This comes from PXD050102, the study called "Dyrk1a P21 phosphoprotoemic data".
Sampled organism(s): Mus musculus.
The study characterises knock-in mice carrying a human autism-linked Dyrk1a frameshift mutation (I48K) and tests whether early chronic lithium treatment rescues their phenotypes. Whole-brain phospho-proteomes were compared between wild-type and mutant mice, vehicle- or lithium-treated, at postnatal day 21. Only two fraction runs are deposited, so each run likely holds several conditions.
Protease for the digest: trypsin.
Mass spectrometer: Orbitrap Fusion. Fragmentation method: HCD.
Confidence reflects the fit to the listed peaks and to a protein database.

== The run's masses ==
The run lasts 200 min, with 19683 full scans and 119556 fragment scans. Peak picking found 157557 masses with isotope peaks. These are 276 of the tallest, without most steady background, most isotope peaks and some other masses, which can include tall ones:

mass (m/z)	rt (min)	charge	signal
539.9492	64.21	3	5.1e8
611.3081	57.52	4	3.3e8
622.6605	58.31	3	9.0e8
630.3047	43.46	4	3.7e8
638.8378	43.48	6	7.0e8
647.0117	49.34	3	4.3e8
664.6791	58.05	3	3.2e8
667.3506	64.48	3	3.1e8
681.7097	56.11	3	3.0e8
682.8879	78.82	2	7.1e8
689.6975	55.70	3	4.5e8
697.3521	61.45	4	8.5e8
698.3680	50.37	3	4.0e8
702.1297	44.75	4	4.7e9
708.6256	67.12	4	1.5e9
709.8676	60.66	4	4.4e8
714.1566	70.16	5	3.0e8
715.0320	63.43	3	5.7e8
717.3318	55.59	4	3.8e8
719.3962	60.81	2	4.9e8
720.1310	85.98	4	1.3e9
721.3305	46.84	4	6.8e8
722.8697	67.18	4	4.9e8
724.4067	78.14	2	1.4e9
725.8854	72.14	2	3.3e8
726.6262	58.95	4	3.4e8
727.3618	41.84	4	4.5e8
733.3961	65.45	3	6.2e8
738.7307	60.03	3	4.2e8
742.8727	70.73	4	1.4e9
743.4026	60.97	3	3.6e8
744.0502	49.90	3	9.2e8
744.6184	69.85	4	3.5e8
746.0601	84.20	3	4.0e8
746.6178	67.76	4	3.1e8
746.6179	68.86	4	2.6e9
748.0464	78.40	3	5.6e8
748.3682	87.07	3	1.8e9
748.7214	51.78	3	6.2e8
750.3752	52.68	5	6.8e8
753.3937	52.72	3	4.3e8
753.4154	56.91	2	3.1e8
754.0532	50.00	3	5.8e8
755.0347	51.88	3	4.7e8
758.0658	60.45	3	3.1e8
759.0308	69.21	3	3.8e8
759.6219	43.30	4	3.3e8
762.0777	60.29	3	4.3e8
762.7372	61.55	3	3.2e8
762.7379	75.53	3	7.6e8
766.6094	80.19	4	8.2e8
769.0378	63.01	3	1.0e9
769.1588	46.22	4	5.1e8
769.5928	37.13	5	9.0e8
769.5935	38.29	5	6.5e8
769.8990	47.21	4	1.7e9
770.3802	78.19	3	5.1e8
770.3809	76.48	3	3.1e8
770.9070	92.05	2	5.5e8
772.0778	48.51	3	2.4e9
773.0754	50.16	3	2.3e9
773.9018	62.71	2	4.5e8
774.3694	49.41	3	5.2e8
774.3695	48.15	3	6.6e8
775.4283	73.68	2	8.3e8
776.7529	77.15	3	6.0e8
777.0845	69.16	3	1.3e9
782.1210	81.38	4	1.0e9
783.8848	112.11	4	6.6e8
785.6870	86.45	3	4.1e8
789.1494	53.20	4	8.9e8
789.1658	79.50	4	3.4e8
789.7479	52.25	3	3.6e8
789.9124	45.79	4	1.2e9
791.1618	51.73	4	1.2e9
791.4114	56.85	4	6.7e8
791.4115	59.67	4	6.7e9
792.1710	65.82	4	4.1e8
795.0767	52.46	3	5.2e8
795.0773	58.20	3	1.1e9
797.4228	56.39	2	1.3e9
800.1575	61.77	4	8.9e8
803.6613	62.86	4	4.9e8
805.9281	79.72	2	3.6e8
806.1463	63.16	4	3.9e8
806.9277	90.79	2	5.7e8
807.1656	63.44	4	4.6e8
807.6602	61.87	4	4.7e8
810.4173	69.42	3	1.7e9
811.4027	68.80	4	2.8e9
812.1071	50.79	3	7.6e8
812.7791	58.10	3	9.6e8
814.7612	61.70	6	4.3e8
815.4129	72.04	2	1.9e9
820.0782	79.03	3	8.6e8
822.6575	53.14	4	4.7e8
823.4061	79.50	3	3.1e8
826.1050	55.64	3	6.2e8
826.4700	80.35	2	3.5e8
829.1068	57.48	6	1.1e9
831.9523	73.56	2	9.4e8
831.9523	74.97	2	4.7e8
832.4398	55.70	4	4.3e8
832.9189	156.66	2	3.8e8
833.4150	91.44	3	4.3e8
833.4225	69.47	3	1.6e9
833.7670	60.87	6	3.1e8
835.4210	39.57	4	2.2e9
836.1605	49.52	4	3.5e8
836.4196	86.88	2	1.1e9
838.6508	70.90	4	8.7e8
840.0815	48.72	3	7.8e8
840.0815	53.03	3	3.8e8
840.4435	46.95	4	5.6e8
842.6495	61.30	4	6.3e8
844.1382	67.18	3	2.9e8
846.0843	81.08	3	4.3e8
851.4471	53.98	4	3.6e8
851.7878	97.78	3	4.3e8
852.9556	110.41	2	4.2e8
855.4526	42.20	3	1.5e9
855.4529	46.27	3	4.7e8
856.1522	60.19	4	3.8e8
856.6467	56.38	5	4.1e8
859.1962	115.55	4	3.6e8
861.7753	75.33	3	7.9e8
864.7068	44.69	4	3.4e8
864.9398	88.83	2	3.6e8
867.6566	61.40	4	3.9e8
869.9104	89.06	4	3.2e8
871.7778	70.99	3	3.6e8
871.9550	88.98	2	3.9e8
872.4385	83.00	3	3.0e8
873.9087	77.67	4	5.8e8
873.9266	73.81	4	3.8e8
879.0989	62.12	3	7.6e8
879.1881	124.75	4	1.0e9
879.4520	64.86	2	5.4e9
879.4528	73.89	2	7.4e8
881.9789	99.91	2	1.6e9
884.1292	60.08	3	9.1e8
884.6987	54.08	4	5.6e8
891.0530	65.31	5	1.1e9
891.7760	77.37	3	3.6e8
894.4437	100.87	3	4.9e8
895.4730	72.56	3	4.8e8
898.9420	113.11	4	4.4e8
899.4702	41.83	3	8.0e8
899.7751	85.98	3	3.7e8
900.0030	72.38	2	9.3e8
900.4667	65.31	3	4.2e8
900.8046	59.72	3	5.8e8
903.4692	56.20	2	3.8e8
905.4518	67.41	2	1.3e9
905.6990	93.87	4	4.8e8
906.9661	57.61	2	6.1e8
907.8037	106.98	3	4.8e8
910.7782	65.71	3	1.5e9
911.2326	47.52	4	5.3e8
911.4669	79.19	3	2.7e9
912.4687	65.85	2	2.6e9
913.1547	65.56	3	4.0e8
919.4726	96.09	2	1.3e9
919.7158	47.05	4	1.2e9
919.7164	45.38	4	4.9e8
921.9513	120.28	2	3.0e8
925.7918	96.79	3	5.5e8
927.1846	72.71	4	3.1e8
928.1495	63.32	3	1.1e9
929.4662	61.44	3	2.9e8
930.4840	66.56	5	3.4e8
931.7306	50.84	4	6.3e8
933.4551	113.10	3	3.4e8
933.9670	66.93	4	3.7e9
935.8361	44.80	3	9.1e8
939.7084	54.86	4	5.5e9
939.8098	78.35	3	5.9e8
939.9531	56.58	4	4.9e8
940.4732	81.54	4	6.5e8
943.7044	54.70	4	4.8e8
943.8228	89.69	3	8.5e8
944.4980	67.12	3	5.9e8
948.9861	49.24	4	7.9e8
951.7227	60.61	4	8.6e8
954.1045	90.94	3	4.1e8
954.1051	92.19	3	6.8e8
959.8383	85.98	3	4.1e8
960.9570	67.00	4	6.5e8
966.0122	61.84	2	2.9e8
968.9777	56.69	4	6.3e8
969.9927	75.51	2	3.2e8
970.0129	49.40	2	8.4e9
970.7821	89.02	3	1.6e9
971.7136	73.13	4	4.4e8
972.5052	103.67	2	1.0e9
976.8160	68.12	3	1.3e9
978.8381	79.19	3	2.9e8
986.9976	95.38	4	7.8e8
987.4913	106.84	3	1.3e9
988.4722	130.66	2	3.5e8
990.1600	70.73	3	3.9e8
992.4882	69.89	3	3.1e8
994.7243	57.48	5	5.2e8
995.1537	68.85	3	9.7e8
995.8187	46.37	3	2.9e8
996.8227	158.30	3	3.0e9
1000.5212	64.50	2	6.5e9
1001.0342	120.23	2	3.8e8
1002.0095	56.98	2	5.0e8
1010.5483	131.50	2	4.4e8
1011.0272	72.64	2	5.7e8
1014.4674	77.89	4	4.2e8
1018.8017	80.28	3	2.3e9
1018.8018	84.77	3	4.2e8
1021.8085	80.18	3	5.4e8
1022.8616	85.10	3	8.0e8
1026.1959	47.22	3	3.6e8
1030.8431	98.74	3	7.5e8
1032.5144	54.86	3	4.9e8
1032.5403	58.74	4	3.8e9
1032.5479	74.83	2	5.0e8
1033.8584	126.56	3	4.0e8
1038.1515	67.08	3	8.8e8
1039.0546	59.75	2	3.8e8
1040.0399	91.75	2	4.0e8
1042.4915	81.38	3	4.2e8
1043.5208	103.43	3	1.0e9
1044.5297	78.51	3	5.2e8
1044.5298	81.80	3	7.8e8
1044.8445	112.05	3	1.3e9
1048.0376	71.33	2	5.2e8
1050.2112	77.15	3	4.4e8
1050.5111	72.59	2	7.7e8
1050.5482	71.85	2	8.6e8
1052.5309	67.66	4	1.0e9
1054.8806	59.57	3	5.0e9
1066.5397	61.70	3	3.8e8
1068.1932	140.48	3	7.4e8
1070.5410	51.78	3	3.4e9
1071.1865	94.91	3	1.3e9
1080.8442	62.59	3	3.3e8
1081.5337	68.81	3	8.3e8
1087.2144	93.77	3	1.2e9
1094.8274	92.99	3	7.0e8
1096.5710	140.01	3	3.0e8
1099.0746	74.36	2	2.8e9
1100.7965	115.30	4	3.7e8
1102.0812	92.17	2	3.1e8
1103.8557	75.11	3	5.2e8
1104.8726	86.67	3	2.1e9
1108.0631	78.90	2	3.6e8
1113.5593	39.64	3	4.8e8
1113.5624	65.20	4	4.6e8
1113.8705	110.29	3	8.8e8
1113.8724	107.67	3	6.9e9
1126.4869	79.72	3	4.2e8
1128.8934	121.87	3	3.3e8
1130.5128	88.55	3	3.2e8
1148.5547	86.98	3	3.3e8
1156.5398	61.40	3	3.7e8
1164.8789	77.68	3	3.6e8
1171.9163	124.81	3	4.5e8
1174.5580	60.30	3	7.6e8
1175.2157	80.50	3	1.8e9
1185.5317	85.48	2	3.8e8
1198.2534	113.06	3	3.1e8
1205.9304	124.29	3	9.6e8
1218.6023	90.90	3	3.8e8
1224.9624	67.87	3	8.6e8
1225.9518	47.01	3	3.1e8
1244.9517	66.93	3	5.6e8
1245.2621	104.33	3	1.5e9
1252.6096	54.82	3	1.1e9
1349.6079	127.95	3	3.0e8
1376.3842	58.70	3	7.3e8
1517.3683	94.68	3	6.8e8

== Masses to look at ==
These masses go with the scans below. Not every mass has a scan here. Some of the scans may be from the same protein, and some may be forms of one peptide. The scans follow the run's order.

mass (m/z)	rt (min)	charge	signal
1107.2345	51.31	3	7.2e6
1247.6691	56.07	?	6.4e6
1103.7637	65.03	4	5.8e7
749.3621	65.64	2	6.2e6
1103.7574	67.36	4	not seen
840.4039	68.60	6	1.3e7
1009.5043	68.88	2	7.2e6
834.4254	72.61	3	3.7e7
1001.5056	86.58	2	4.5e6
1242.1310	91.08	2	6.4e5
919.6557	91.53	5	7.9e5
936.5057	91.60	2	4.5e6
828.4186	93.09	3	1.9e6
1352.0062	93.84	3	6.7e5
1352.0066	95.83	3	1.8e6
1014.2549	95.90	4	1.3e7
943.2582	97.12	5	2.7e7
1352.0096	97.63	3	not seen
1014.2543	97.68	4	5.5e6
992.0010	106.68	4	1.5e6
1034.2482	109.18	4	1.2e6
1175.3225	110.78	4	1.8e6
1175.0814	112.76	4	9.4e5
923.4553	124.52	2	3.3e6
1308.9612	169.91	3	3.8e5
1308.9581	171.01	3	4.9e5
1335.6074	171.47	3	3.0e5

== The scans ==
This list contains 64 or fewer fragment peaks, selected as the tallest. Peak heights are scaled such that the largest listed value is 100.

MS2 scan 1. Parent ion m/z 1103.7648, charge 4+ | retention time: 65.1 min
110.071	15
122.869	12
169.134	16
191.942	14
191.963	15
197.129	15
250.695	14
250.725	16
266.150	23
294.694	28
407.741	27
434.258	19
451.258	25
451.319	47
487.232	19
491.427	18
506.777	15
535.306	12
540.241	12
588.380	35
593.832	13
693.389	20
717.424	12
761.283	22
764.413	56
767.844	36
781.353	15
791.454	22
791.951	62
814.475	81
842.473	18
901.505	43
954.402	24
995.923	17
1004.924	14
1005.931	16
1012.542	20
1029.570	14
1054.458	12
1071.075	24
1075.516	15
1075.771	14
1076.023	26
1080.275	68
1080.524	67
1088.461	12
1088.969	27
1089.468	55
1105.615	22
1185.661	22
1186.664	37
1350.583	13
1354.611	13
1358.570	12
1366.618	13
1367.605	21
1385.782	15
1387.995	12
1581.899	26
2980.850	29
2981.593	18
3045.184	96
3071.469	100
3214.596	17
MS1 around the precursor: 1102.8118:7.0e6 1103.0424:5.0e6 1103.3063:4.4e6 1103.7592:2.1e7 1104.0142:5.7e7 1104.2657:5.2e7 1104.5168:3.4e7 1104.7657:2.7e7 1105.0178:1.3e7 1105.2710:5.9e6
Matched peaks:
y4	814.475
b4	764.413
b17-H3PO4^2 M+2	1089.468
y1	451.319
y5	901.505
y2	588.380
y2^2	294.694
y4^2	407.741
b17-H3PO4^2 M+1	1088.969
y12	1581.899
y5^2	451.258
y12^2	791.454
y8	1185.661
y6-NH3	1012.542
y10^2	693.389
b1	434.258
y6-NH3^2	506.777
y10	1385.782
imm H	110.071
y6	1029.570
b9	1366.618
b17-H3PO4^2	1088.461
y3	717.424
b2	535.306
Potential peptides: {"[TMTpro]-ETTQPETC[Carbamidomethyl]DGHGC[Carbamidomethyl]ETVS[Phospho]PSNSATPVSLGVQSPEHK[TMTpro]": "tentative", "[TMTpro]-ETTQPET[Phospho]C[Carbamidomethyl]DGHGC[Carbamidomethyl]ETVSPSNSATPVSLGVQSPEHK[TMTpro]": "doubtful", "[TMTpro]-ETTQPETC[Carbamidomethyl]DGHGC[Carbamidomethyl]ET[Phospho]VSPSNSATPVSLGVQSPEHK[TMTpro]": "doubtful"}
Positional isomers that this scan does not fully resolve.

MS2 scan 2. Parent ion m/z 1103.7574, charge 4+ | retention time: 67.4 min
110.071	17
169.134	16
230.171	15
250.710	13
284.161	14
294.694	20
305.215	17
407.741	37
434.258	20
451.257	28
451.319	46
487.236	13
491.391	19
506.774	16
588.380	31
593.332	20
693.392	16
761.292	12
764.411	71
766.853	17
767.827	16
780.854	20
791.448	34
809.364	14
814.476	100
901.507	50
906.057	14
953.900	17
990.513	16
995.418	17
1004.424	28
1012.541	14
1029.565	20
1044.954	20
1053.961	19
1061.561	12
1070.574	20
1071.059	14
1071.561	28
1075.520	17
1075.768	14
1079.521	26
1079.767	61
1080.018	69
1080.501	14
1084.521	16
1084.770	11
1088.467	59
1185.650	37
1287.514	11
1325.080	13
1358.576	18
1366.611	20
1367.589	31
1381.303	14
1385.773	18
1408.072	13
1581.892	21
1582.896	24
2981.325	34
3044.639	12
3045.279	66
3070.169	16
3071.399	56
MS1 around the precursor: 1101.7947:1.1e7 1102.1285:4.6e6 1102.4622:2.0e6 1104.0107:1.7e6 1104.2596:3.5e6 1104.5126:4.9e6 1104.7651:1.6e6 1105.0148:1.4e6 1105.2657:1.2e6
Matched peaks:
y4	814.476
b4	764.411
b17-H3PO4^2	1088.467
y5	901.507
y1	451.319
y8	1185.650
y4^2	407.741
y12^2	791.448
y2	588.380
b15^2	1004.424
y5^2	451.257
y12 M+1	1582.896
y12	1581.892
b16-H2O^2	1044.954
y8^2	593.332
b9	1366.611
b11^2	780.854
y6	1029.565
y2^2	294.694
b1	434.258
b16^2	1053.961
y10	1385.773
b14^2	953.900
tag ion	305.215
b15-H2O^2	995.418
imm H	110.071
y6-NH3^2	506.774
y10^2	693.392
b6	990.513
y6-NH3	1012.541
int(PVS)	284.161
b12^2	809.364
y18-NH3^2	1061.561
Potential peptides: {"[TMTpro]-ETTQPETC[Carbamidomethyl]DGHGC[Carbamidomethyl]ETVS[Phospho]PSNSATPVSLGVQSPEHK[TMTpro]": "fairly confident", "[TMTpro]-ETTQPETC[Carbamidomethyl]DGHGC[Carbamidomethyl]ET[Phospho]VSPSNSATPVSLGVQSPEHK[TMTpro]": "doubtful"}
Positional isomers that this scan does not fully resolve.

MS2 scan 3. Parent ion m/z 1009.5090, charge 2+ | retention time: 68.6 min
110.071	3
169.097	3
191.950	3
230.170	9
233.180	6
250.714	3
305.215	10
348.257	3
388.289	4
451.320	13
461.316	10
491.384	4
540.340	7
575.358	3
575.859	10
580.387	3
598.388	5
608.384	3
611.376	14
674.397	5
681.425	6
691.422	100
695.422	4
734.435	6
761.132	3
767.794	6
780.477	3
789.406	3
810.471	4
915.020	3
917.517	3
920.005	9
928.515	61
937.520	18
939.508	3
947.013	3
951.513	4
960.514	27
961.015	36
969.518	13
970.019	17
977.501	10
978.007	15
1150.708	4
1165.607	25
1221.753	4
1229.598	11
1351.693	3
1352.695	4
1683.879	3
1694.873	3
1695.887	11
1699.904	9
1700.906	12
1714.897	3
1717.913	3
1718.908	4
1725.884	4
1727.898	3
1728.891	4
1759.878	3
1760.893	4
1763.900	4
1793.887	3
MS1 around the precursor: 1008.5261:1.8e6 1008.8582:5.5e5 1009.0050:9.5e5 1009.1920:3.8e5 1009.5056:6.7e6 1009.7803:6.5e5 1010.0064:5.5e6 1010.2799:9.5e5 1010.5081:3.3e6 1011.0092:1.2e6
Matched peaks:
b3-H3PO4	691.422
prec-H3PO4^2 M+1	961.015
prec-H3PO4^2	960.514
y7-CH4SO	1165.607
prec-CH4SO^2 M+1	978.007
y1	451.320
y7	1229.598
prec-CH4SO^2	977.501
b1	461.316
tag ion	305.215
y3-CH4SO	681.425
y2	598.388
y4-CH4SO	810.471
a2	580.387
y5-CH4SO	939.508
b5-H3PO4	917.517
b2	608.384
b3	789.406
Potential peptides: {"[TMTpro]-RFT[Phospho]PEEEM[Oxidation]FK[TMTpro]": "confident"}

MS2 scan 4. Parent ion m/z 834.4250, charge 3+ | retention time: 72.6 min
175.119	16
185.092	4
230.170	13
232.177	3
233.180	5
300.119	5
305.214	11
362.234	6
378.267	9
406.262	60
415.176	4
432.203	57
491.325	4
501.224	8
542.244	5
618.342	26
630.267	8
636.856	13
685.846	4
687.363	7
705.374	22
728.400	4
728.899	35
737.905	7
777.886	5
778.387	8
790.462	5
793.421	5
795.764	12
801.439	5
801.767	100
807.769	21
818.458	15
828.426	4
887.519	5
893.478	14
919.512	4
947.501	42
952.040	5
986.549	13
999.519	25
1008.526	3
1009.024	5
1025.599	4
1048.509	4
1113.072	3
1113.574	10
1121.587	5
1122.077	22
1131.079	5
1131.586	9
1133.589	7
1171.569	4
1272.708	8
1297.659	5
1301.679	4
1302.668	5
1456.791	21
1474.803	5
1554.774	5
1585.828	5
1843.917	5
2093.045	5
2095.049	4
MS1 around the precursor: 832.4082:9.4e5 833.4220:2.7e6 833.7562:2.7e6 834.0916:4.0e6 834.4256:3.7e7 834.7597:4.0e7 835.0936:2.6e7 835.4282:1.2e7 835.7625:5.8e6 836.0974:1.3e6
Matched peaks:
prec-H3PO4^3	801.767
b1	406.262
y3	432.203
b6	947.501
y10-H3PO4^2	728.899
b3	618.342
y15-H3PO4^2	999.519
b4	705.374
y10-H3PO4	1456.791
y1	175.119
b5	818.458
y13-H3PO4^2	893.478
b13-H3PO4^2	986.549
y8-H3PO4^2	636.856
tag ion	305.214
b8-H2O	1113.574
a1	378.267
b8	1131.586
y5-H3PO4	630.267
y10^2 M+1	778.387
y8-H3PO4	1272.708
y4-H3PO4	501.224
b4-H2O	687.363
y10^2	777.886
int(PDSLE)	542.244
b11^2	887.519
b12^2	952.040
int(PDS)	300.119
y11-H3PO4^2	793.421
a5	790.462
y10	1554.774
y11-H3PO4	1585.828
y8^2	685.846
a6	919.512
y15^2	1048.509
prec-H2O^3	828.426
y3-NH3	415.176
int(PS)	185.092
Potential peptides: {"[TMTpro]-TPDSLEPSPLK[TMTpro]ES[Phospho]PC[Carbamidomethyl]R": "confident"}

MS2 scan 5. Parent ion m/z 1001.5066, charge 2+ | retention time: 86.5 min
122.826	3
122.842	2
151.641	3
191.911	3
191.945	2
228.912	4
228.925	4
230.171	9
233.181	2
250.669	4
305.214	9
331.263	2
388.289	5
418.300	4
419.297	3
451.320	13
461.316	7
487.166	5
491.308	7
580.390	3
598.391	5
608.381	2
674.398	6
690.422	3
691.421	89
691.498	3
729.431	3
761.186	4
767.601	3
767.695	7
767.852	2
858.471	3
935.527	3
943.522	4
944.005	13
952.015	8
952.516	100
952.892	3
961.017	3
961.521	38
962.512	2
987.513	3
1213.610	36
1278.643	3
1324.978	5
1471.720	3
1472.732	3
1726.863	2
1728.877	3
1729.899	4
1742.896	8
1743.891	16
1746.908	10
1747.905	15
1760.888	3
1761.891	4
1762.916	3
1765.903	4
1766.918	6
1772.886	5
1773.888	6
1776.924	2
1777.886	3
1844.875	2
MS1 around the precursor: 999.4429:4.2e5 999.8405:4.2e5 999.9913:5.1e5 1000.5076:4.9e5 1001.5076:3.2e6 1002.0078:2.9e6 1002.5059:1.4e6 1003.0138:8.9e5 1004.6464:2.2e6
Relative to scan 3, the neutral mass is about 16.00 Da lighter. Recurring here: that scan's b1, b2, y1 and y2. Moved by the same mass: scan 3's y7 to 1213.610.
Matched peaks:
prec-H3PO4^2	952.516
b3-H3PO4	691.421
y7	1213.610
y1	451.320
tag ion	305.214
b1	461.316
y2	598.391
y5	987.513
a2	580.390
y3	729.431
y4	858.471
b2	608.381
Potential peptides: {"[TMTpro]-RFT[Phospho]PEEEMFK[TMTpro]": "confident"}

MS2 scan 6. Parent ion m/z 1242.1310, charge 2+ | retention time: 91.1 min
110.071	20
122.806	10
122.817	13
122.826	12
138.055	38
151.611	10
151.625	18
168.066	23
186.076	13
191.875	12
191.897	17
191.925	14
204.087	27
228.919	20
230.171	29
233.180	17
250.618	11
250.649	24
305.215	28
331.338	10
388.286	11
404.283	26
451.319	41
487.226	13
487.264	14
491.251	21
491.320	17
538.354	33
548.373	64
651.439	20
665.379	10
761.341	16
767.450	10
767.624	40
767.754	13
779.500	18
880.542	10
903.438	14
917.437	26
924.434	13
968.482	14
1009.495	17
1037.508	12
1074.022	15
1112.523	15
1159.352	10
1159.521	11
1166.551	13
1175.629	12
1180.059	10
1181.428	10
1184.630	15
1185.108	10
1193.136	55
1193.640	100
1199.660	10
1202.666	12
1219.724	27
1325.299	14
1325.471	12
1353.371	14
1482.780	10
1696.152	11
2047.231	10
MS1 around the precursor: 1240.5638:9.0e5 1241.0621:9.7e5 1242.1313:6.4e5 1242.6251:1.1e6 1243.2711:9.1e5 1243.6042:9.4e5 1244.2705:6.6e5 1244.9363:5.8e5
Matched peaks:
prec-H3PO4^2 M+1	1193.640
prec-H3PO4^2	1193.136
y1	451.319
y2	538.354
tag ion	305.215
y8	1219.724
b1	404.283
y3	651.439
y4	779.500
b2	491.320
b7	968.482
b9-H3PO4	1166.551
b8-H3PO4	1037.508
y5	880.542
b4	665.379
Potential peptides: {"[TMTpro]-VSSSSSES[Phospho]EPELTQLSK[TMTpro]": "leaning", "[TMTpro]-VSSSS[Phospho]SESEPELTQLSK[TMTpro]": "doubtful", "[TMTpro]-VSSSSS[Phospho]ESEPELTQLSK[TMTpro]": "doubtful"}
Positional isomers that this scan does not fully resolve.

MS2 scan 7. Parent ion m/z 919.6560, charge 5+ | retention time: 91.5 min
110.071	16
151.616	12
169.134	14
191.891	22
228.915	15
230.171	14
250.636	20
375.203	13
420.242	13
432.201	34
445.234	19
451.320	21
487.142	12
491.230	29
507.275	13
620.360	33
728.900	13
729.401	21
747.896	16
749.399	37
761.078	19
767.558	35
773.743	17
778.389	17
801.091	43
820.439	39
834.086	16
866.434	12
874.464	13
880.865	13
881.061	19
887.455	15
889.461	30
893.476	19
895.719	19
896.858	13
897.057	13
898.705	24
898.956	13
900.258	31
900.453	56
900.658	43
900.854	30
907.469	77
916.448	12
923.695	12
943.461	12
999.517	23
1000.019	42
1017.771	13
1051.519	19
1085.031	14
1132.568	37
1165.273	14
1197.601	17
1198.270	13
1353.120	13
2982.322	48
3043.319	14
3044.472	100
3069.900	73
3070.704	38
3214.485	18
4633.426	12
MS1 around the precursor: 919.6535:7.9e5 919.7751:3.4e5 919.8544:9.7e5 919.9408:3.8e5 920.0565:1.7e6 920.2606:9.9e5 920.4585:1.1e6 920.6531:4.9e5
Matched peaks:
b6	907.469
y15-H3PO4^2 M+1	1000.019
b5	820.439
b4	749.399
y3	432.201
b3	620.360
b6-H2O	889.461
y15-H3PO4^2	999.517
y10-H3PO4^2 M+1	729.401
y13-H3PO4^2	893.476
imm H	110.071
y12^2	898.956
y10-H3PO4^2	728.900
b1	420.242
b2	507.275
b15^2	943.461
Potential peptides: {"[TMTpro]-DSLEASPVLEDNSSHK[TMTpro]T[Phospho]PDSLEPSPLK[TMTpro]ES[Phospho]PC[Carbamidomethyl]R": "tentative", "[TMTpro]-DSLEASPVLEDNSSHK[TMTpro]T[Phospho]PDSLEPS[Phospho]PLK[TMTpro]ESPC[Carbamidomethyl]R": "doubtful", "[TMTpro]-DSLEASPVLEDNS[Phospho]SHK[TMTpro]TPDSLEPSPLK[TMTpro]ES[Phospho]PC[Carbamidomethyl]R": "doubtful", "[TMTpro]-DSLEASPVLEDNSS[Phospho]HK[TMTpro]TPDSLEPSPLK[TMTpro]ES[Phospho]PC[Carbamidomethyl]R": "doubtful"}
Positional isomers that this scan does not fully resolve.

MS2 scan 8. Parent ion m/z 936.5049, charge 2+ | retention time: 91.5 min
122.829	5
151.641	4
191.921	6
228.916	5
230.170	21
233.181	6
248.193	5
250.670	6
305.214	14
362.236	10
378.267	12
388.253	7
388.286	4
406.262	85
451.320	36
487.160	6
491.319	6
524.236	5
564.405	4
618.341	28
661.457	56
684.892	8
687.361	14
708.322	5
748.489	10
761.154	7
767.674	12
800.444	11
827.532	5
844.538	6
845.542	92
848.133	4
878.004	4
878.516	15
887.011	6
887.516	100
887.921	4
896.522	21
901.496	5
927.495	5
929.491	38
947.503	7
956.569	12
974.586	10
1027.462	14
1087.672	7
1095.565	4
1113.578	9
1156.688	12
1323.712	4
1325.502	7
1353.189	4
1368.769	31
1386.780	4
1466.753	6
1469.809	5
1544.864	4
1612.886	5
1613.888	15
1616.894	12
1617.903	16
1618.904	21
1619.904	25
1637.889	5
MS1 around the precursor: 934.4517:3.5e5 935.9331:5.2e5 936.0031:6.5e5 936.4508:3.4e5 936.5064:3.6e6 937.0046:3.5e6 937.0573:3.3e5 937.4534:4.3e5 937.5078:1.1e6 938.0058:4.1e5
Matched peaks:
prec-H3PO4^2	887.516
y5	845.542
b1	406.262
y3	661.457
b6-H3PO4	929.491
y1	451.320
y10-H3PO4	1368.769
b3	618.341
tag ion	305.214
b6	1027.462
b4-H3PO4	687.361
y8-H3PO4	1156.688
y6-H2O	956.569
a1	378.267
b5-H3PO4	800.444
y6	974.586
y4	748.489
b8-H3PO4	1113.578
y10-H3PO4^2	684.892
y7	1087.672
y10	1466.753
prec-H2O^2	927.495
y5-H2O	827.532
b10-H3PO4	1323.712
y2	564.405
Potential peptides: {"[TMTpro]-TPDS[Phospho]LEPSPLK[TMTpro]": "confident"}

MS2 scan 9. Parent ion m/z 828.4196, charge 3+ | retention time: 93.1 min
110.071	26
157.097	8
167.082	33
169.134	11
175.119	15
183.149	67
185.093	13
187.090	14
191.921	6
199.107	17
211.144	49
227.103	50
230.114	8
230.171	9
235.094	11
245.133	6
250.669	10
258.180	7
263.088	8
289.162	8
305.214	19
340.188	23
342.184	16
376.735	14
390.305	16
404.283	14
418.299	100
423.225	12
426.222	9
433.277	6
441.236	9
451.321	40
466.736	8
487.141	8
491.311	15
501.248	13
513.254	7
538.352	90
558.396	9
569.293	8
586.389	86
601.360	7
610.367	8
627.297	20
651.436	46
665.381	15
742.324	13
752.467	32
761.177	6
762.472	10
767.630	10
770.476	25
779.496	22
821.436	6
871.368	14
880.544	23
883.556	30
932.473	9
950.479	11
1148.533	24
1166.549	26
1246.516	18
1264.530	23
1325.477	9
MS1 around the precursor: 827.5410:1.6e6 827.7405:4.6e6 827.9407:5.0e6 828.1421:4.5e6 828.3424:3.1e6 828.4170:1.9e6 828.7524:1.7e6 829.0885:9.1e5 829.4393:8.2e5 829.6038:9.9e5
Matched peaks:
y2	538.352
y3	651.436
y1	451.321
b9-H3PO4	1166.549
b9	1264.530
y5	880.544
int(PEL)	340.188
y4	779.496
tag ion	305.214
b9-H2O	1246.516
b4	665.381
b2	491.311
b1	404.283
b7-H3PO4	950.479
y4-NH3	762.472
int(PELT)	441.236
y8^2	610.367
int(PELTQ)	569.293
y8-H2O^2	601.360
b6-H3PO4	821.436
Potential peptides: {"[TMTpro]-VSSSS[Phospho]SESEPELTQLSK[TMTpro]": "tentative", "[TMTpro]-VSSSSS[Phospho]ESEPELTQLSK[TMTpro]": "doubtful"}
Positional isomers that this scan does not fully resolve.

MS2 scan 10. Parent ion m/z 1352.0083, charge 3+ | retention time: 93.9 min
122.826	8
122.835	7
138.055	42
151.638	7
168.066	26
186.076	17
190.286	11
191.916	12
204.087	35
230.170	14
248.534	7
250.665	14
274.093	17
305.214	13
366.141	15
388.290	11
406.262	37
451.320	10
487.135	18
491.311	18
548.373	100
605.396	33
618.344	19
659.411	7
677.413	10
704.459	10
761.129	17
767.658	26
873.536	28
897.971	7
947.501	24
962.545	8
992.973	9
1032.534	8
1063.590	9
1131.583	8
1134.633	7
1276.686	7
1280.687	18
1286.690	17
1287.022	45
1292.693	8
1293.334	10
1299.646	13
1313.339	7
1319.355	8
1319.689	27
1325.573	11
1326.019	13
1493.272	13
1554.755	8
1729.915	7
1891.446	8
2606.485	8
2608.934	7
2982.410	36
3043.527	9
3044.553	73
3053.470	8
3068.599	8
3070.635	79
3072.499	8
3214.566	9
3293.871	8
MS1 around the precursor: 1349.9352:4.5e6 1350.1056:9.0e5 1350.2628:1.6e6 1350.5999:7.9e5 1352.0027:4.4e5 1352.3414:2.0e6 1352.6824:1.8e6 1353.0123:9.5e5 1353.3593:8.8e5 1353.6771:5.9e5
Compared with scan 4, the neutral mass is about 1552.75 Da heavier. The peaks in common include scan 4's b1, b3, b6 and b8.
Matched peaks:
y2	548.373
b1	406.262
y5	873.536
prec-H3PO4^3 M+1	1319.689
b6	947.501
b3	618.344
tag ion	305.214
b17^2	1299.646
y3	677.413
y1	451.320
y14^2	992.973
prec-H3PO4^3	1319.355
b8	1131.583
y3-H2O	659.411
Potential peptides: {"[TMTpro]-TPDSLEPSPLK[TMTpro]ES[Phospho]PC[Carbamidomethyl]RDSLESS[Phospho]PVEPK[TMTpro]": "tentative", "[TMTpro]-TPDSLEPSPLK[TMTpro]ES[Phospho]PC[Carbamidomethyl]RDSLES[Phospho]SPVEPK[TMTpro]": "doubtful", "[TMTpro]-TPDSLEPSPLK[TMTpro]ES[Phospho]PC[Carbamidomethyl]RDS[Phospho]LESSPVEPK[TMTpro]": "doubtful"}
Positional isomers that this scan does not fully resolve.

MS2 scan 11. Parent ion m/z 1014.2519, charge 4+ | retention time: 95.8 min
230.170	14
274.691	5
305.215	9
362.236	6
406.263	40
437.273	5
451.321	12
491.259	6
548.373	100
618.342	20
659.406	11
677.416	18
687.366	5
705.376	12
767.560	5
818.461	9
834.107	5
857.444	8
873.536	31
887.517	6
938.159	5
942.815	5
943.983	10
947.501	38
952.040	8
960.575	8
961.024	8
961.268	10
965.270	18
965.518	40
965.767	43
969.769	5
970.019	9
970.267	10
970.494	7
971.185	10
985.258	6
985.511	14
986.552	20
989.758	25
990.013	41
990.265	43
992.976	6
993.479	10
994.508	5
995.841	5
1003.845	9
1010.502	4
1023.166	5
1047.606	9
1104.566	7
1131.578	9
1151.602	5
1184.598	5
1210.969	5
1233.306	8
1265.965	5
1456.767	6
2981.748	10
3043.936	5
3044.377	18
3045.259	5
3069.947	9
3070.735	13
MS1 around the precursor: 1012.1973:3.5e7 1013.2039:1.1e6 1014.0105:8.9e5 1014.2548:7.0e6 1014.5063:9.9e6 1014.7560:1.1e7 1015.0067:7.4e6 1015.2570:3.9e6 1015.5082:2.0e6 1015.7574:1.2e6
Compared with scan 4, the neutral mass is about 1552.73 Da heavier. Recurring here: that scan's b1, b3, b4, b5, b6, b8, b11^2 and b12^2.
Matched peaks:
y2	548.373
prec-H3PO4^4 M+2	990.265
prec-H3PO4^4 M+1	990.013
b1	406.263
b6	947.501
y5	873.536
prec-H3PO4^4	989.758
b3	618.342
b13-H3PO4^2	986.552
y3	677.416
y1	451.321
b4	705.376
y3-H2O	659.406
y14^2 M+1	993.479
y14-H3PO4^2	943.983
b5	818.461
b8	1131.578
tag ion	305.215
y7	1047.606
y6	960.575
b12^2	952.040
y14^2	992.976
b11^2	887.517
y5^2	437.273
b4-H2O	687.366
y2^2	274.691
Potential peptides: {"[TMTpro]-TPDSLEPSPLK[TMTpro]ES[Phospho]PC[Carbamidomethyl]RDS[Phospho]LESSPVEPK[TMTpro]": "fairly confident"}

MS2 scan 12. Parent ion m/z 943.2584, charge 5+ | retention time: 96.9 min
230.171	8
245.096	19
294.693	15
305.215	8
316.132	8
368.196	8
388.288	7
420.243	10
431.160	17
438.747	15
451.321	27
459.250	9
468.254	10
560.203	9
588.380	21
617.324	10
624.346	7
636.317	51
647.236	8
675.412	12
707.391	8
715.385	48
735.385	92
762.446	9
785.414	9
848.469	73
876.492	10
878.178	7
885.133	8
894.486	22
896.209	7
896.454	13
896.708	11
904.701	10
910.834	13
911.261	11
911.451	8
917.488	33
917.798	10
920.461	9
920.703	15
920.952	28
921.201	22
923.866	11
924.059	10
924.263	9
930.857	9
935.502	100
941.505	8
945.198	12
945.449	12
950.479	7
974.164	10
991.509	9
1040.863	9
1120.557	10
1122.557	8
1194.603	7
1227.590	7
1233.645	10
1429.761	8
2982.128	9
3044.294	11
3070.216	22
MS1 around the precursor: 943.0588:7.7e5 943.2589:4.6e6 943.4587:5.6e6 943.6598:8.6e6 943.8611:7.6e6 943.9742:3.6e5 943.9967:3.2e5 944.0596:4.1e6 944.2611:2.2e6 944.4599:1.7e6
Matched peaks:
b6	935.502
b4	735.385
b5	848.469
b3	636.317
y10^2	715.385
b6-H2O	917.488
y1	451.321
y2	588.380
int(PM[Oxidation])	245.096
int(PM[Oxidation]AD)	431.160
y2^2	294.693
y5^2	438.747
y3	675.412
y5	876.492
y7	1120.557
b1	420.243
y8	1233.645
y8^2	617.324
y6	991.509
y4	762.446
y12-H3PO4^2	785.414
int(PM[Oxidation]ADE)	560.203
y10	1429.761
tag ion	305.215
int(PM[Oxidation]A)	316.132
a4	707.391
Potential peptides: {"[TMTpro]-DSEVLSPM[Oxidation]ADES[Phospho]LAVSHK[TMTpro]DSLEAS[Phospho]PVLEDNSSHK[TMTpro]": "doubtful", "[TMTpro]-DSEVLSPM[Oxidation]ADESLAVSHK[TMTpro]DS[Phospho]LEAS[Phospho]PVLEDNSSHK[TMTpro]": "doubtful", "[TMTpro]-DSEVLSPM[Oxidation]ADESLAVS[Phospho]HK[TMTpro]DSLEAS[Phospho]PVLEDNSSHK[TMTpro]": "doubtful"}
Positional isomers that this scan does not fully resolve.

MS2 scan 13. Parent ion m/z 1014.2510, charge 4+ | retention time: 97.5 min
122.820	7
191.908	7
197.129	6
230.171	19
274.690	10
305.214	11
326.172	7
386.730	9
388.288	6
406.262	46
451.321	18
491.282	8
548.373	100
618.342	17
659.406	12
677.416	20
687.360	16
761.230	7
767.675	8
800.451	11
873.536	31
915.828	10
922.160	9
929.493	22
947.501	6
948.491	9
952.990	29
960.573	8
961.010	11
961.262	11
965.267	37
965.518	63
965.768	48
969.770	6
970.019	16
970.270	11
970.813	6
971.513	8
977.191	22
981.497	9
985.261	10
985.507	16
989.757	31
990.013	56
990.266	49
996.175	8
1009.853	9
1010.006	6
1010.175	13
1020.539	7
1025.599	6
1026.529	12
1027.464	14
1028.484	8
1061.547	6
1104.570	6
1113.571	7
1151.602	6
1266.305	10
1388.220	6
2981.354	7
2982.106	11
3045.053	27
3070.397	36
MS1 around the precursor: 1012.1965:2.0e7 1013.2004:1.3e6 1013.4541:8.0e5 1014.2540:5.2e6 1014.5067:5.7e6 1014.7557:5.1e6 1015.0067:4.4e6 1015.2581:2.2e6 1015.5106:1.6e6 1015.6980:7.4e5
The same precursor as scan 11, but 2 min later. A modification may sit on another residue here, which would move the fragments between the two sites. The peaks in common include that scan's b1, b3, y1, y2, y2^2, y3, y5 and y6.
Matched peaks:
y2	548.373
prec-H3PO4^4 M+1	990.013
prec-H3PO4^4 M+2	990.266
b1	406.262
y5	873.536
prec-H3PO4^4	989.757
y14^2	952.990
b6-H3PO4	929.493
y3	677.416
y1	451.321
b3	618.342
b4-H3PO4	687.360
b6	1027.464
y3-H2O	659.406
tag ion	305.214
b5-H3PO4	800.451
y2^2	274.690
y21^3	1009.853
y19^3	948.491
y6	960.573
int(PVE)	326.172
b8-H3PO4	1113.571
prec-NH3^4	1010.006
Potential peptides: {"[TMTpro]-TPDS[Phospho]LEPSPLK[TMTpro]ES[Phospho]PC[Carbamidomethyl]RDSLESSPVEPK[TMTpro]": "leaning", "[TMTpro]-TPDSLEPS[Phospho]PLK[TMTpro]ES[Phospho]PC[Carbamidomethyl]RDSLESSPVEPK[TMTpro]": "doubtful", "[TMTpro]-TPDS[Phospho]LEPS[Phospho]PLK[TMTpro]ESPC[Carbamidomethyl]RDSLESSPVEPK[TMTpro]": "doubtful"}
Positional isomers that this scan does not fully resolve.

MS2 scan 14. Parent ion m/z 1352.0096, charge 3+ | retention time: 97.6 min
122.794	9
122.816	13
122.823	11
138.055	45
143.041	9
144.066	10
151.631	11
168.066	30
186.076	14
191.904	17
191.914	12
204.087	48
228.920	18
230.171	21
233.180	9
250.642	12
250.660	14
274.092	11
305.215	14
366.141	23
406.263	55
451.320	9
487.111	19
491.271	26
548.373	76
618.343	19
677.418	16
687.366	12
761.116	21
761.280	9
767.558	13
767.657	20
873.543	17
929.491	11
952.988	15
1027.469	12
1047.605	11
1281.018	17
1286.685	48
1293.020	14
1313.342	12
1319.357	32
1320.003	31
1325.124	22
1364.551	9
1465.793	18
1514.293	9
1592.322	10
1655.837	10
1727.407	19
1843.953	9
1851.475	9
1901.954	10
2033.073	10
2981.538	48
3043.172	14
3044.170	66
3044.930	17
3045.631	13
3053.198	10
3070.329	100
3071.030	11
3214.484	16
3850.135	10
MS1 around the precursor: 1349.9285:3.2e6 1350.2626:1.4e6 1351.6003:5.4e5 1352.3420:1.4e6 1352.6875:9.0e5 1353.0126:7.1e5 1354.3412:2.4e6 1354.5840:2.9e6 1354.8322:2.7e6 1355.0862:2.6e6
Matched peaks:
y2	548.373
b1	406.263
prec-H3PO4^3	1319.357
b3	618.343
y5	873.543
y3	677.418
y14^2	952.988
tag ion	305.215
b4-H3PO4	687.366
b6	1027.469
y7	1047.605
b6-H3PO4	929.491
y21^2	1514.293
y1	451.320
Potential peptides: {"[TMTpro]-TPDS[Phospho]LEPSPLK[TMTpro]ES[Phospho]PC[Carbamidomethyl]RDSLESSPVEPK[TMTpro]": "tentative", "[TMTpro]-TPDS[Phospho]LEPS[Phospho]PLK[TMTpro]ESPC[Carbamidomethyl]RDSLESSPVEPK[TMTpro]": "tentative"}
Positional isomers that this scan does not fully resolve.

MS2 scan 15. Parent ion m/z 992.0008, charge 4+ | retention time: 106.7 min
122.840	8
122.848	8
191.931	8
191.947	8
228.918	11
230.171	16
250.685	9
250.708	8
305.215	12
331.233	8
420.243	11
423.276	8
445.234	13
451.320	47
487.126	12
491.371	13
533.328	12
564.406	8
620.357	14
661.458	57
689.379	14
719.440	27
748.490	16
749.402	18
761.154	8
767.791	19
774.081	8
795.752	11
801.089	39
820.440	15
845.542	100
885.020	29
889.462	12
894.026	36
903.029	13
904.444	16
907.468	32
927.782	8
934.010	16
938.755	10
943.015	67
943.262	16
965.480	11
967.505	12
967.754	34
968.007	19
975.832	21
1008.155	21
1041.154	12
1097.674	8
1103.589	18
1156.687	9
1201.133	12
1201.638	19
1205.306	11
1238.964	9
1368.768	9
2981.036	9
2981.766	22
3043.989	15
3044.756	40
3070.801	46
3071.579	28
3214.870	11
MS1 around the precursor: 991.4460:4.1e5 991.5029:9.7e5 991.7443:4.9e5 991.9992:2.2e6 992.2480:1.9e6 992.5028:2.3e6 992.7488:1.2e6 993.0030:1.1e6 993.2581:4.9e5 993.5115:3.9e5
Matched peaks:
y5	845.542
y3	661.458
y1	451.320
prec-H3PO4^4 M+1	967.754
b6	907.468
b17-H3PO4^2 M+1	1201.638
prec-H3PO4^4 M+2	968.007
b8	1103.589
b4	749.402
b19^3	904.444
y4	748.490
b5	820.440
b3	620.357
tag ion	305.215
b6-H2O	889.462
b17-H3PO4^2	1201.133
prec-H3PO4^4	967.505
b1	420.243
y8-H3PO4	1156.687
y10-H3PO4	1368.768
y3^2	331.233
y5^2	423.276
y2	564.406
Potential peptides: {"[TMTpro]-DSLEASPVLEDNSSHK[TMTpro]T[Phospho]PDS[Phospho]LEPSPLK[TMTpro]": "tentative", "[TMTpro]-DSLEASPVLEDNSS[Phospho]HK[TMTpro]TPDS[Phospho]LEPSPLK[TMTpro]": "doubtful", "[TMTpro]-DSLEASPVLEDNS[Phospho]SHK[TMTpro]TPDS[Phospho]LEPSPLK[TMTpro]": "doubtful"}
Positional isomers that this scan does not fully resolve.

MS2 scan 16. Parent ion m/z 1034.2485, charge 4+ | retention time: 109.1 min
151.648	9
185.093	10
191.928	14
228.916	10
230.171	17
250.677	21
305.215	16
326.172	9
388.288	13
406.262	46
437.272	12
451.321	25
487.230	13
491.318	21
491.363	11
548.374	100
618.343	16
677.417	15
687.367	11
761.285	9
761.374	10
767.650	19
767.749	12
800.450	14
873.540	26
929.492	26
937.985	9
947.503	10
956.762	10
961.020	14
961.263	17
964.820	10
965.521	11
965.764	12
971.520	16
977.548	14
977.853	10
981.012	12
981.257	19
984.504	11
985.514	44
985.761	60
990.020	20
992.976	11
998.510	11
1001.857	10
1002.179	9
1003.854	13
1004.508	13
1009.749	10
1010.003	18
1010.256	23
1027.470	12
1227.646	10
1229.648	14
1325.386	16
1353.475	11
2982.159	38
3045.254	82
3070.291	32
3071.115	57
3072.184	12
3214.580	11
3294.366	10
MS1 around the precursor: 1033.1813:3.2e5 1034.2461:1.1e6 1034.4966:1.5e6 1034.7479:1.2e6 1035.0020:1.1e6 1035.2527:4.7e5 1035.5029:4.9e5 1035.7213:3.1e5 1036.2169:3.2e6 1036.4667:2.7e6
Matched peaks:
y2	548.374
b1	406.262
y5	873.540
b6-H3PO4	929.492
y1	451.321
prec-H3PO4^4 M+2	1010.256
prec-H3PO4^4 M+1	1010.003
tag ion	305.215
b3	618.343
y3	677.417
b5-H3PO4	800.450
y5^2	437.272
b6	1027.470
b4-H3PO4	687.367
y14^2	992.976
prec-H3PO4^4	1009.749
int(PVE)	326.172
Potential peptides: {"[TMTpro]-TPDS[Phospho]LEPS[Phospho]PLK[TMTpro]ESPC[Carbamidomethyl]RDSLESS[Phospho]PVEPK[TMTpro]": "doubtful", "[TMTpro]-TPDS[Phospho]LEPSPLK[TMTpro]ES[Phospho]PC[Carbamidomethyl]RDSLESS[Phospho]PVEPK[TMTpro]": "doubtful", "[TMTpro]-TPDS[Phospho]LEPS[Phospho]PLK[TMTpro]ESPC[Carbamidomethyl]RDS[Phospho]LESSPVEPK[TMTpro]": "doubtful", "[TMTpro]-TPDS[Phospho]LEPSPLK[TMTpro]ES[Phospho]PC[Carbamidomethyl]RDS[Phospho]LESSPVEPK[TMTpro]": "doubtful"}
Positional isomers that this scan does not fully resolve.

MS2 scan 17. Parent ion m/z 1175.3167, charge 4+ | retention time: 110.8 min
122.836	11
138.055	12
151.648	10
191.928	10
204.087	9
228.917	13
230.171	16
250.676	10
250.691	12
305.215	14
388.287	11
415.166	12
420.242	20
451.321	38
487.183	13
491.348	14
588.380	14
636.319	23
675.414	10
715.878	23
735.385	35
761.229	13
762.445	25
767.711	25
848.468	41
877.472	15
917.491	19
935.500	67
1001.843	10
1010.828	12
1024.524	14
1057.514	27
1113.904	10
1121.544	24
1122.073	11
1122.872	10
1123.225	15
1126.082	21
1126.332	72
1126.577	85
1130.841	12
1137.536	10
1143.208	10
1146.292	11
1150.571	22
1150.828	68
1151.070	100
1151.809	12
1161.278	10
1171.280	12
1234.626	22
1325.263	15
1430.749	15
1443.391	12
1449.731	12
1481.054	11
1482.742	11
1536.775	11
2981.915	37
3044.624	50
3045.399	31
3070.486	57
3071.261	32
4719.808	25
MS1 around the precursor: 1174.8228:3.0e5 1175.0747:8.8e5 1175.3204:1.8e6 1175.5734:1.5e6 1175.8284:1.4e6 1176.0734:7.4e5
Matched peaks:
prec-H3PO4^4 M+2	1151.070
prec-H3PO4^4 M+1	1150.828
b6	935.500
b5	848.468
y1	451.321
b4	735.385
y4	762.445
y7	1121.544
y10^2	715.878
b3	636.319
b9	1234.626
prec-H3PO4^4	1150.571
b1	420.242
b6-H2O	917.491
y5	877.472
y10	1430.749
tag ion	305.215
y2	588.380
int(PMAD)	415.166
y3	675.414
Potential peptides: {"[TMTpro]-DSEVLSPMADESLAVSHK[TMTpro]DS[Phospho]LEAS[Phospho]PVLEDN[Deamidated]SSHK[TMTpro] as its M+1 isotope": "fairly confident"}

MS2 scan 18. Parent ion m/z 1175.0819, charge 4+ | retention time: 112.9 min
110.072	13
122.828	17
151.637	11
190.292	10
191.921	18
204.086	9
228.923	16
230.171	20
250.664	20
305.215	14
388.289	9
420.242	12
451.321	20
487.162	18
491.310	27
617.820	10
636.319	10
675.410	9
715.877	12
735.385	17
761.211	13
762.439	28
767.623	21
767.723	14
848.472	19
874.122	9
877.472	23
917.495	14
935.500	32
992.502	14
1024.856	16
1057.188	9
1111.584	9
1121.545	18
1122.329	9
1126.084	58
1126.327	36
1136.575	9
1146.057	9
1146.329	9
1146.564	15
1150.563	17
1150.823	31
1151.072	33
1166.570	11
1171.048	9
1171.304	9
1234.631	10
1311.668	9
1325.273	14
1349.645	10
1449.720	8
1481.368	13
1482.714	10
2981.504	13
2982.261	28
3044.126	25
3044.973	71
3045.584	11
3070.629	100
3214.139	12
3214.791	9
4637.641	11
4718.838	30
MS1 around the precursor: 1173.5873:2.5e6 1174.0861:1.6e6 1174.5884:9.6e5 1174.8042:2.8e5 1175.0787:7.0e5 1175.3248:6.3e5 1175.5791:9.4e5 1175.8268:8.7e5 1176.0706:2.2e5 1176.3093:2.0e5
Matched peaks:
prec-H3PO4^4 M+2	1151.072
b6	935.500
prec-H3PO4^4 M+1	1150.823
y4	762.439
y5	877.472
y1	451.321
b5	848.472
y7	1121.545
prec-H3PO4^4	1150.563
b4	735.385
tag ion	305.215
y6	992.502
b6-H2O	917.495
imm H	110.072
y10^2	715.877
b1	420.242
b3	636.319
b9	1234.631
y8^2	617.820
b10	1349.645
y3	675.410
Potential peptides: {"[TMTpro]-DSEVLSPMADES[Phospho]LAVS[Phospho]HK[TMTpro]DSLEASPVLEDN[Deamidated]SSHK[TMTpro]": "fairly confident"}

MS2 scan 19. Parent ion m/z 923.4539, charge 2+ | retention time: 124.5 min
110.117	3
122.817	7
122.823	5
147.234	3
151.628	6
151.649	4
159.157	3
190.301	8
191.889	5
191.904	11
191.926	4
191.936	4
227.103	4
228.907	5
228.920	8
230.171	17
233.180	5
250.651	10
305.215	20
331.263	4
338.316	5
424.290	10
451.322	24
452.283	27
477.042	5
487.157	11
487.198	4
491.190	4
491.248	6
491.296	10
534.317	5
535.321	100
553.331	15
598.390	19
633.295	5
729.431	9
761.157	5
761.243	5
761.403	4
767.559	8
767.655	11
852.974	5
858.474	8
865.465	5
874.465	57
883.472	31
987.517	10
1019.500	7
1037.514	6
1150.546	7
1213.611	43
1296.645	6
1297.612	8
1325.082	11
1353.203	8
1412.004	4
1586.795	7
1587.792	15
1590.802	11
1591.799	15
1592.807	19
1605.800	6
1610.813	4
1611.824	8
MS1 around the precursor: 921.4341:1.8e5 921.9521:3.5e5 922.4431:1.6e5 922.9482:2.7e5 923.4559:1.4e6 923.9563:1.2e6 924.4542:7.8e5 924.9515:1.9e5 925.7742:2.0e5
Relative to scan 5, the neutral mass is about 156.11 Da lighter. Recurring here: scan 5's y1, y2, y3, y4, y5 and y7. Moved by the same mass: that scan's b2 to 452.283 (b1 here).
Matched peaks:
b2-H3PO4	535.321
prec-H3PO4^2	874.465
y7	1213.611
b1	452.283
y1	451.322
tag ion	305.215
y2	598.390
a1	424.290
y5	987.517
y3	729.431
y4	858.474
b8-H3PO4	1297.612
b6-H3PO4	1019.500
b7-H3PO4	1150.546
y8-H3PO4	1296.645
b2	633.295
int(PE)	227.103
Potential peptides: {"[TMTpro]-FT[Phospho]PEEEMFK[TMTpro]": "confident"}

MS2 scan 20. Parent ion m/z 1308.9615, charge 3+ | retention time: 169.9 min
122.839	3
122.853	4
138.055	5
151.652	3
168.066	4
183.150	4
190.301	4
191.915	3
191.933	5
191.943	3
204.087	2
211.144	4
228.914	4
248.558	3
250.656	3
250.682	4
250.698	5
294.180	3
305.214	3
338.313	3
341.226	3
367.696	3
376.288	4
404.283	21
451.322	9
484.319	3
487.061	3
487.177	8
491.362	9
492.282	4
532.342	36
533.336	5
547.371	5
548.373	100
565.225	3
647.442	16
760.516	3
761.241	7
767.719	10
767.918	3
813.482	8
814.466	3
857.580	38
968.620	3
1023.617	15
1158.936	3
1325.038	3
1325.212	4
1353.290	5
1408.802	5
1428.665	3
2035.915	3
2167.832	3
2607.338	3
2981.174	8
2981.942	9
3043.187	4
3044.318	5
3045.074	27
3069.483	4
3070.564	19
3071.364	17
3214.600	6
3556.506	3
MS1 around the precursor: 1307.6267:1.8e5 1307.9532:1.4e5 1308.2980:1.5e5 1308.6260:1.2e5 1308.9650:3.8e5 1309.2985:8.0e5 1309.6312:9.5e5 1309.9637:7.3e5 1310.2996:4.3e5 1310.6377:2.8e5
Matched peaks:
y2	548.373
y5	857.580
b2	532.342
b1	404.283
y3	647.442
b7	1023.617
y1	451.322
b5	813.482
a1	376.288
int(PL)	211.144
int(PPSPL)	492.282
int(PL-CO)	183.150
y6-NH3	968.620
tag ion	305.214
Potential peptides: {"[TMTpro]-VQPPSPLPS[Phospho]S[Phospho]IDSNSS[Phospho]PEEATQFQPIVPK[TMTpro]": "doubtful", "[TMTpro]-VQPPSPLPS[Phospho]SIDSNS[Phospho]S[Phospho]PEEATQFQPIVPK[TMTpro]": "doubtful", "[TMTpro]-VQPPSPLPS[Phospho]SIDS[Phospho]NSS[Phospho]PEEATQFQPIVPK[TMTpro]": "doubtful", "[TMTpro]-VQPPSPLPS[Phospho]SIDSNSS[Phospho]PEEAT[Phospho]QFQPIVPK[TMTpro]": "doubtful"}
Positional isomers that this scan does not fully resolve.

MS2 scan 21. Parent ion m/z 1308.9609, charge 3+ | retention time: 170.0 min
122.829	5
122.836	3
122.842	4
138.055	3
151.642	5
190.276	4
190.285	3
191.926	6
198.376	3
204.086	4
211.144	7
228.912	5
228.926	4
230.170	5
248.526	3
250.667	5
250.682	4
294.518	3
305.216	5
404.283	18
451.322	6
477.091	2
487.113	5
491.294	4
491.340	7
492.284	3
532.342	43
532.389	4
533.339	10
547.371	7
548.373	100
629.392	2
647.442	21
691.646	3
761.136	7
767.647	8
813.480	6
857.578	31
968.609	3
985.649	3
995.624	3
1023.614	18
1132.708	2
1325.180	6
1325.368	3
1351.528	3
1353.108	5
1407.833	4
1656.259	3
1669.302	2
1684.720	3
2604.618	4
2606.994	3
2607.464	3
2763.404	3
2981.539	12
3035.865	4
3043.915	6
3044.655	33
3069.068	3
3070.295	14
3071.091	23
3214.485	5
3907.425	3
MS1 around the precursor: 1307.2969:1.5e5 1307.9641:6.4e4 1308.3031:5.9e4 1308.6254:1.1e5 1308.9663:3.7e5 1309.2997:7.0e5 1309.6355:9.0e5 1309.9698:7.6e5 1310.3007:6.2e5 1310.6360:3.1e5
Matched peaks:
y2	548.373
b2	532.342
y5	857.578
y3	647.442
b7	1023.614
b1	404.283
int(PL)	211.144
b5	813.480
y1	451.322
tag ion	305.216
int(PPSPL)	492.284
y6-NH3	968.609
a7	995.624
b3	629.392
y7	1132.708
Potential peptides: {"[TMTpro]-VQPPSPLPSSIDS[Phospho]NS[Phospho]S[Phospho]PEEATQFQPIVPK[TMTpro]": "doubtful", "[TMTpro]-VQPPSPLPSSIDS[Phospho]NSS[Phospho]PEEAT[Phospho]QFQPIVPK[TMTpro]": "doubtful", "[TMTpro]-VQPPSPLPSSIDSNS[Phospho]S[Phospho]PEEAT[Phospho]QFQPIVPK[TMTpro]": "doubtful", "[TMTpro]-VQPPSPLPS[Phospho]S[Phospho]IDSNSS[Phospho]PEEATQFQPIVPK[TMTpro]": "doubtful"}
Positional isomers that this scan does not fully resolve.

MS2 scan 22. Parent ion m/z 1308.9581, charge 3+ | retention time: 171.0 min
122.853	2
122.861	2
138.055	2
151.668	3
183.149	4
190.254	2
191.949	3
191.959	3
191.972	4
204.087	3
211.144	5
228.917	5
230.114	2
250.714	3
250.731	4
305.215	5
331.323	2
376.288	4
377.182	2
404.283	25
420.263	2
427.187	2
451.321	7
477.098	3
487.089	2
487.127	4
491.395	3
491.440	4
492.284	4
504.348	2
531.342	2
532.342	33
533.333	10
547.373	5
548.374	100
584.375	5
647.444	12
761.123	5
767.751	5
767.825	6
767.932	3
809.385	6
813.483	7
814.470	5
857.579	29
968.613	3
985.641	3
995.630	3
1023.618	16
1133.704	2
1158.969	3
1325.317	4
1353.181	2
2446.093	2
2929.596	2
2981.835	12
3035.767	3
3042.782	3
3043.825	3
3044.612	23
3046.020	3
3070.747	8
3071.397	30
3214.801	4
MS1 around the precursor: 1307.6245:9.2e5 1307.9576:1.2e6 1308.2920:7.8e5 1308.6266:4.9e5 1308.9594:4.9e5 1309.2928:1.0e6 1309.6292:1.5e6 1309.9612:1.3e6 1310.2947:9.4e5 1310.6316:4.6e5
Matched peaks:
y2	548.374
b2	532.342
y5	857.579
b1	404.283
b7	1023.618
y3	647.444
b5	813.483
y1	451.321
int(PL)	211.144
tag ion	305.215
int(PPSPL)	492.284
a1	376.288
int(PL-CO)	183.149
y6	985.641
y6-NH3	968.613
int(TQF)	377.182
int(TQ)	230.114
y2-NH3	531.342
a2	504.348
Potential peptides: {"[TMTpro]-VQPPSPLPS[Phospho]S[Phospho]IDSNSS[Phospho]PEEATQFQPIVPK[TMTpro]": "doubtful", "[TMTpro]-VQPPSPLPS[Phospho]SIDSNS[Phospho]S[Phospho]PEEATQFQPIVPK[TMTpro]": "doubtful", "[TMTpro]-VQPPSPLPS[Phospho]SIDS[Phospho]NSS[Phospho]PEEATQFQPIVPK[TMTpro]": "doubtful", "[TMTpro]-VQPPSPLPSS[Phospho]IDSNS[Phospho]S[Phospho]PEEATQFQPIVPK[TMTpro]": "doubtful"}
Positional isomers that this scan does not fully resolve.

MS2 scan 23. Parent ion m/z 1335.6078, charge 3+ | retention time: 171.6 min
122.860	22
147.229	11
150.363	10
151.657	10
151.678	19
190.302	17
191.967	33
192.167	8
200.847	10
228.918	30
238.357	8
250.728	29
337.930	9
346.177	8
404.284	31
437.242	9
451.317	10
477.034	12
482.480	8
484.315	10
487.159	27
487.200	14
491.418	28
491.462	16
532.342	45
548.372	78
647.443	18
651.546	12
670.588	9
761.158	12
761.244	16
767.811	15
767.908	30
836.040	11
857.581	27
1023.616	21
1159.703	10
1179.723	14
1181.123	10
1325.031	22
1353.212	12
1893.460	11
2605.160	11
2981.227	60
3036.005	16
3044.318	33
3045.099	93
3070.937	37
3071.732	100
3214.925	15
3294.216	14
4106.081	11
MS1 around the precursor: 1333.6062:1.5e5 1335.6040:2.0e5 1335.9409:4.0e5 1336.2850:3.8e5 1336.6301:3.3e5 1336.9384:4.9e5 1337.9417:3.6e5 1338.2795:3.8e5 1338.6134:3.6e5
Matched peaks:
y2	548.372
b2	532.342
b1	404.284
y5	857.581
b7	1023.616
y3	647.443
y1	451.317
Potential peptides: {"[TMTpro]-VQPPSPLPS[Phospho]S[Phospho]IDS[Phospho]NSS[Phospho]PEEATQFQPIVPK[TMTpro]": "doubtful", "[TMTpro]-VQPPSPLPS[Phospho]S[Phospho]IDSNS[Phospho]S[Phospho]PEEATQFQPIVPK[TMTpro]": "doubtful", "[TMTpro]-VQPPSPLPS[Phospho]SIDS[Phospho]NS[Phospho]S[Phospho]PEEATQFQPIVPK[TMTpro]": "doubtful", "[TMTpro]-VQPPSPLPS[Phospho]S[Phospho]IDSNSS[Phospho]PEEAT[Phospho]QFQPIVPK[TMTpro]": "doubtful"}
Positional isomers that this scan does not fully resolve.

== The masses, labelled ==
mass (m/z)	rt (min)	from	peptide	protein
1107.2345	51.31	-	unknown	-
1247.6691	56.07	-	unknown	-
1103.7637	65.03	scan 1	[TMTpro]-ETTQPETC[Carbamidomethyl]DGHGC[Carbamidomethyl]ETVS[Phospho]PSNSATPVSLGVQSPEHK[TMTpro] (uncertain)	Ank2, if the peptide is right
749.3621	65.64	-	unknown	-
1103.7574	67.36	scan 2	[TMTpro]-ETTQPETC[Carbamidomethyl]DGHGC[Carbamidomethyl]ETVS[Phospho]PSNSATPVSLGVQSPEHK[TMTpro] (site uncertain)	Ank2
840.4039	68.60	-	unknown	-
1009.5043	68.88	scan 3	[TMTpro]-RFT[Phospho]PEEEM[Oxidation]FK[TMTpro]	Ank2
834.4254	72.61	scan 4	[TMTpro]-TPDSLEPSPLK[TMTpro]ES[Phospho]PC[Carbamidomethyl]R	Ank2
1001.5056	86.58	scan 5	[TMTpro]-RFT[Phospho]PEEEMFK[TMTpro]	Ank2
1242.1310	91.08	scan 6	[TMTpro]-VSSSSSES[Phospho]EPELTQLSK[TMTpro] (site uncertain)	Ank2
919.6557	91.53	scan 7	[TMTpro]-DSLEASPVLEDNSSHK[TMTpro]T[Phospho]PDSLEPSPLK[TMTpro]ES[Phospho]PC[Carbamidomethyl]R (only a guess)	Ank2, if the peptide is right
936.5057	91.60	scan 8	[TMTpro]-TPDS[Phospho]LEPSPLK[TMTpro]	Ank2
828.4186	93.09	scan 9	[TMTpro]-VSSSS[Phospho]SESEPELTQLSK[TMTpro] (site uncertain)	Ank2
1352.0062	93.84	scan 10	[TMTpro]-TPDSLEPSPLK[TMTpro]ES[Phospho]PC[Carbamidomethyl]RDSLESS[Phospho]PVEPK[TMTpro] (uncertain)	Ank2, if the peptide is right
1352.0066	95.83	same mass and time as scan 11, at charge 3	[TMTpro]-TPDSLEPSPLK[TMTpro]ES[Phospho]PC[Carbamidomethyl]RDS[Phospho]LESSPVEPK[TMTpro]	Ank2
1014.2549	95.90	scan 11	[TMTpro]-TPDSLEPSPLK[TMTpro]ES[Phospho]PC[Carbamidomethyl]RDS[Phospho]LESSPVEPK[TMTpro]	Ank2
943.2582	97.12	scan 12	[TMTpro]-DSEVLSPM[Oxidation]ADES[Phospho]LAVSHK[TMTpro]DSLEAS[Phospho]PVLEDNSSHK[TMTpro] (site uncertain)	Ank2
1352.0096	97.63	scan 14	[TMTpro]-TPDS[Phospho]LEPSPLK[TMTpro]ES[Phospho]PC[Carbamidomethyl]RDSLESSPVEPK[TMTpro] (site uncertain)	Ank2
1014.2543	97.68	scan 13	[TMTpro]-TPDS[Phospho]LEPSPLK[TMTpro]ES[Phospho]PC[Carbamidomethyl]RDSLESSPVEPK[TMTpro] (site uncertain)	Ank2
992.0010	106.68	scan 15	[TMTpro]-DSLEASPVLEDNSSHK[TMTpro]T[Phospho]PDS[Phospho]LEPSPLK[TMTpro] (site uncertain)	Ank2
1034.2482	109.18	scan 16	[TMTpro]-TPDS[Phospho]LEPS[Phospho]PLK[TMTpro]ESPC[Carbamidomethyl]RDSLESS[Phospho]PVEPK[TMTpro] (only a guess)	Ank2, if the peptide is right
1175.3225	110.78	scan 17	[TMTpro]-DSEVLSPMADESLAVSHK[TMTpro]DS[Phospho]LEAS[Phospho]PVLEDN[Deamidated]SSHK[TMTpro] as its M+1 isotope	Ank2
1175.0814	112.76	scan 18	[TMTpro]-DSEVLSPMADES[Phospho]LAVS[Phospho]HK[TMTpro]DSLEASPVLEDN[Deamidated]SSHK[TMTpro]	Ank2
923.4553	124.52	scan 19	[TMTpro]-FT[Phospho]PEEEMFK[TMTpro]	Ank2
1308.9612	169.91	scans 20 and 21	[TMTpro]-VQPPSPLPSSIDS[Phospho]NS[Phospho]S[Phospho]PEEATQFQPIVPK[TMTpro] (only a guess)	Ank2, if the peptide is right
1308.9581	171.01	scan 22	[TMTpro]-VQPPSPLPS[Phospho]S[Phospho]IDSNSS[Phospho]PEEATQFQPIVPK[TMTpro] (only a guess)	Ank2, if the peptide is right
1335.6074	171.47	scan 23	[TMTpro]-VQPPSPLPS[Phospho]S[Phospho]IDS[Phospho]NSS[Phospho]PEEATQFQPIVPK[TMTpro] (only a guess)	Ank2, if the peptide is right

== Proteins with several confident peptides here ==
- Scans 2, 3, 4, 5, 6, 8, 9, 11, 12, 13, 14, 15, 17, 18 and 19: 9 peptides of Ankyrin-2 (Ank2, Q8C8R3). These scans cover residues 2376-2436, 2540-2549, 2619-2635 and 2725-2759 of its 3898 residues. Scans 1, 7, 10, 16, 20, 21, 22 and 23 may belong here too.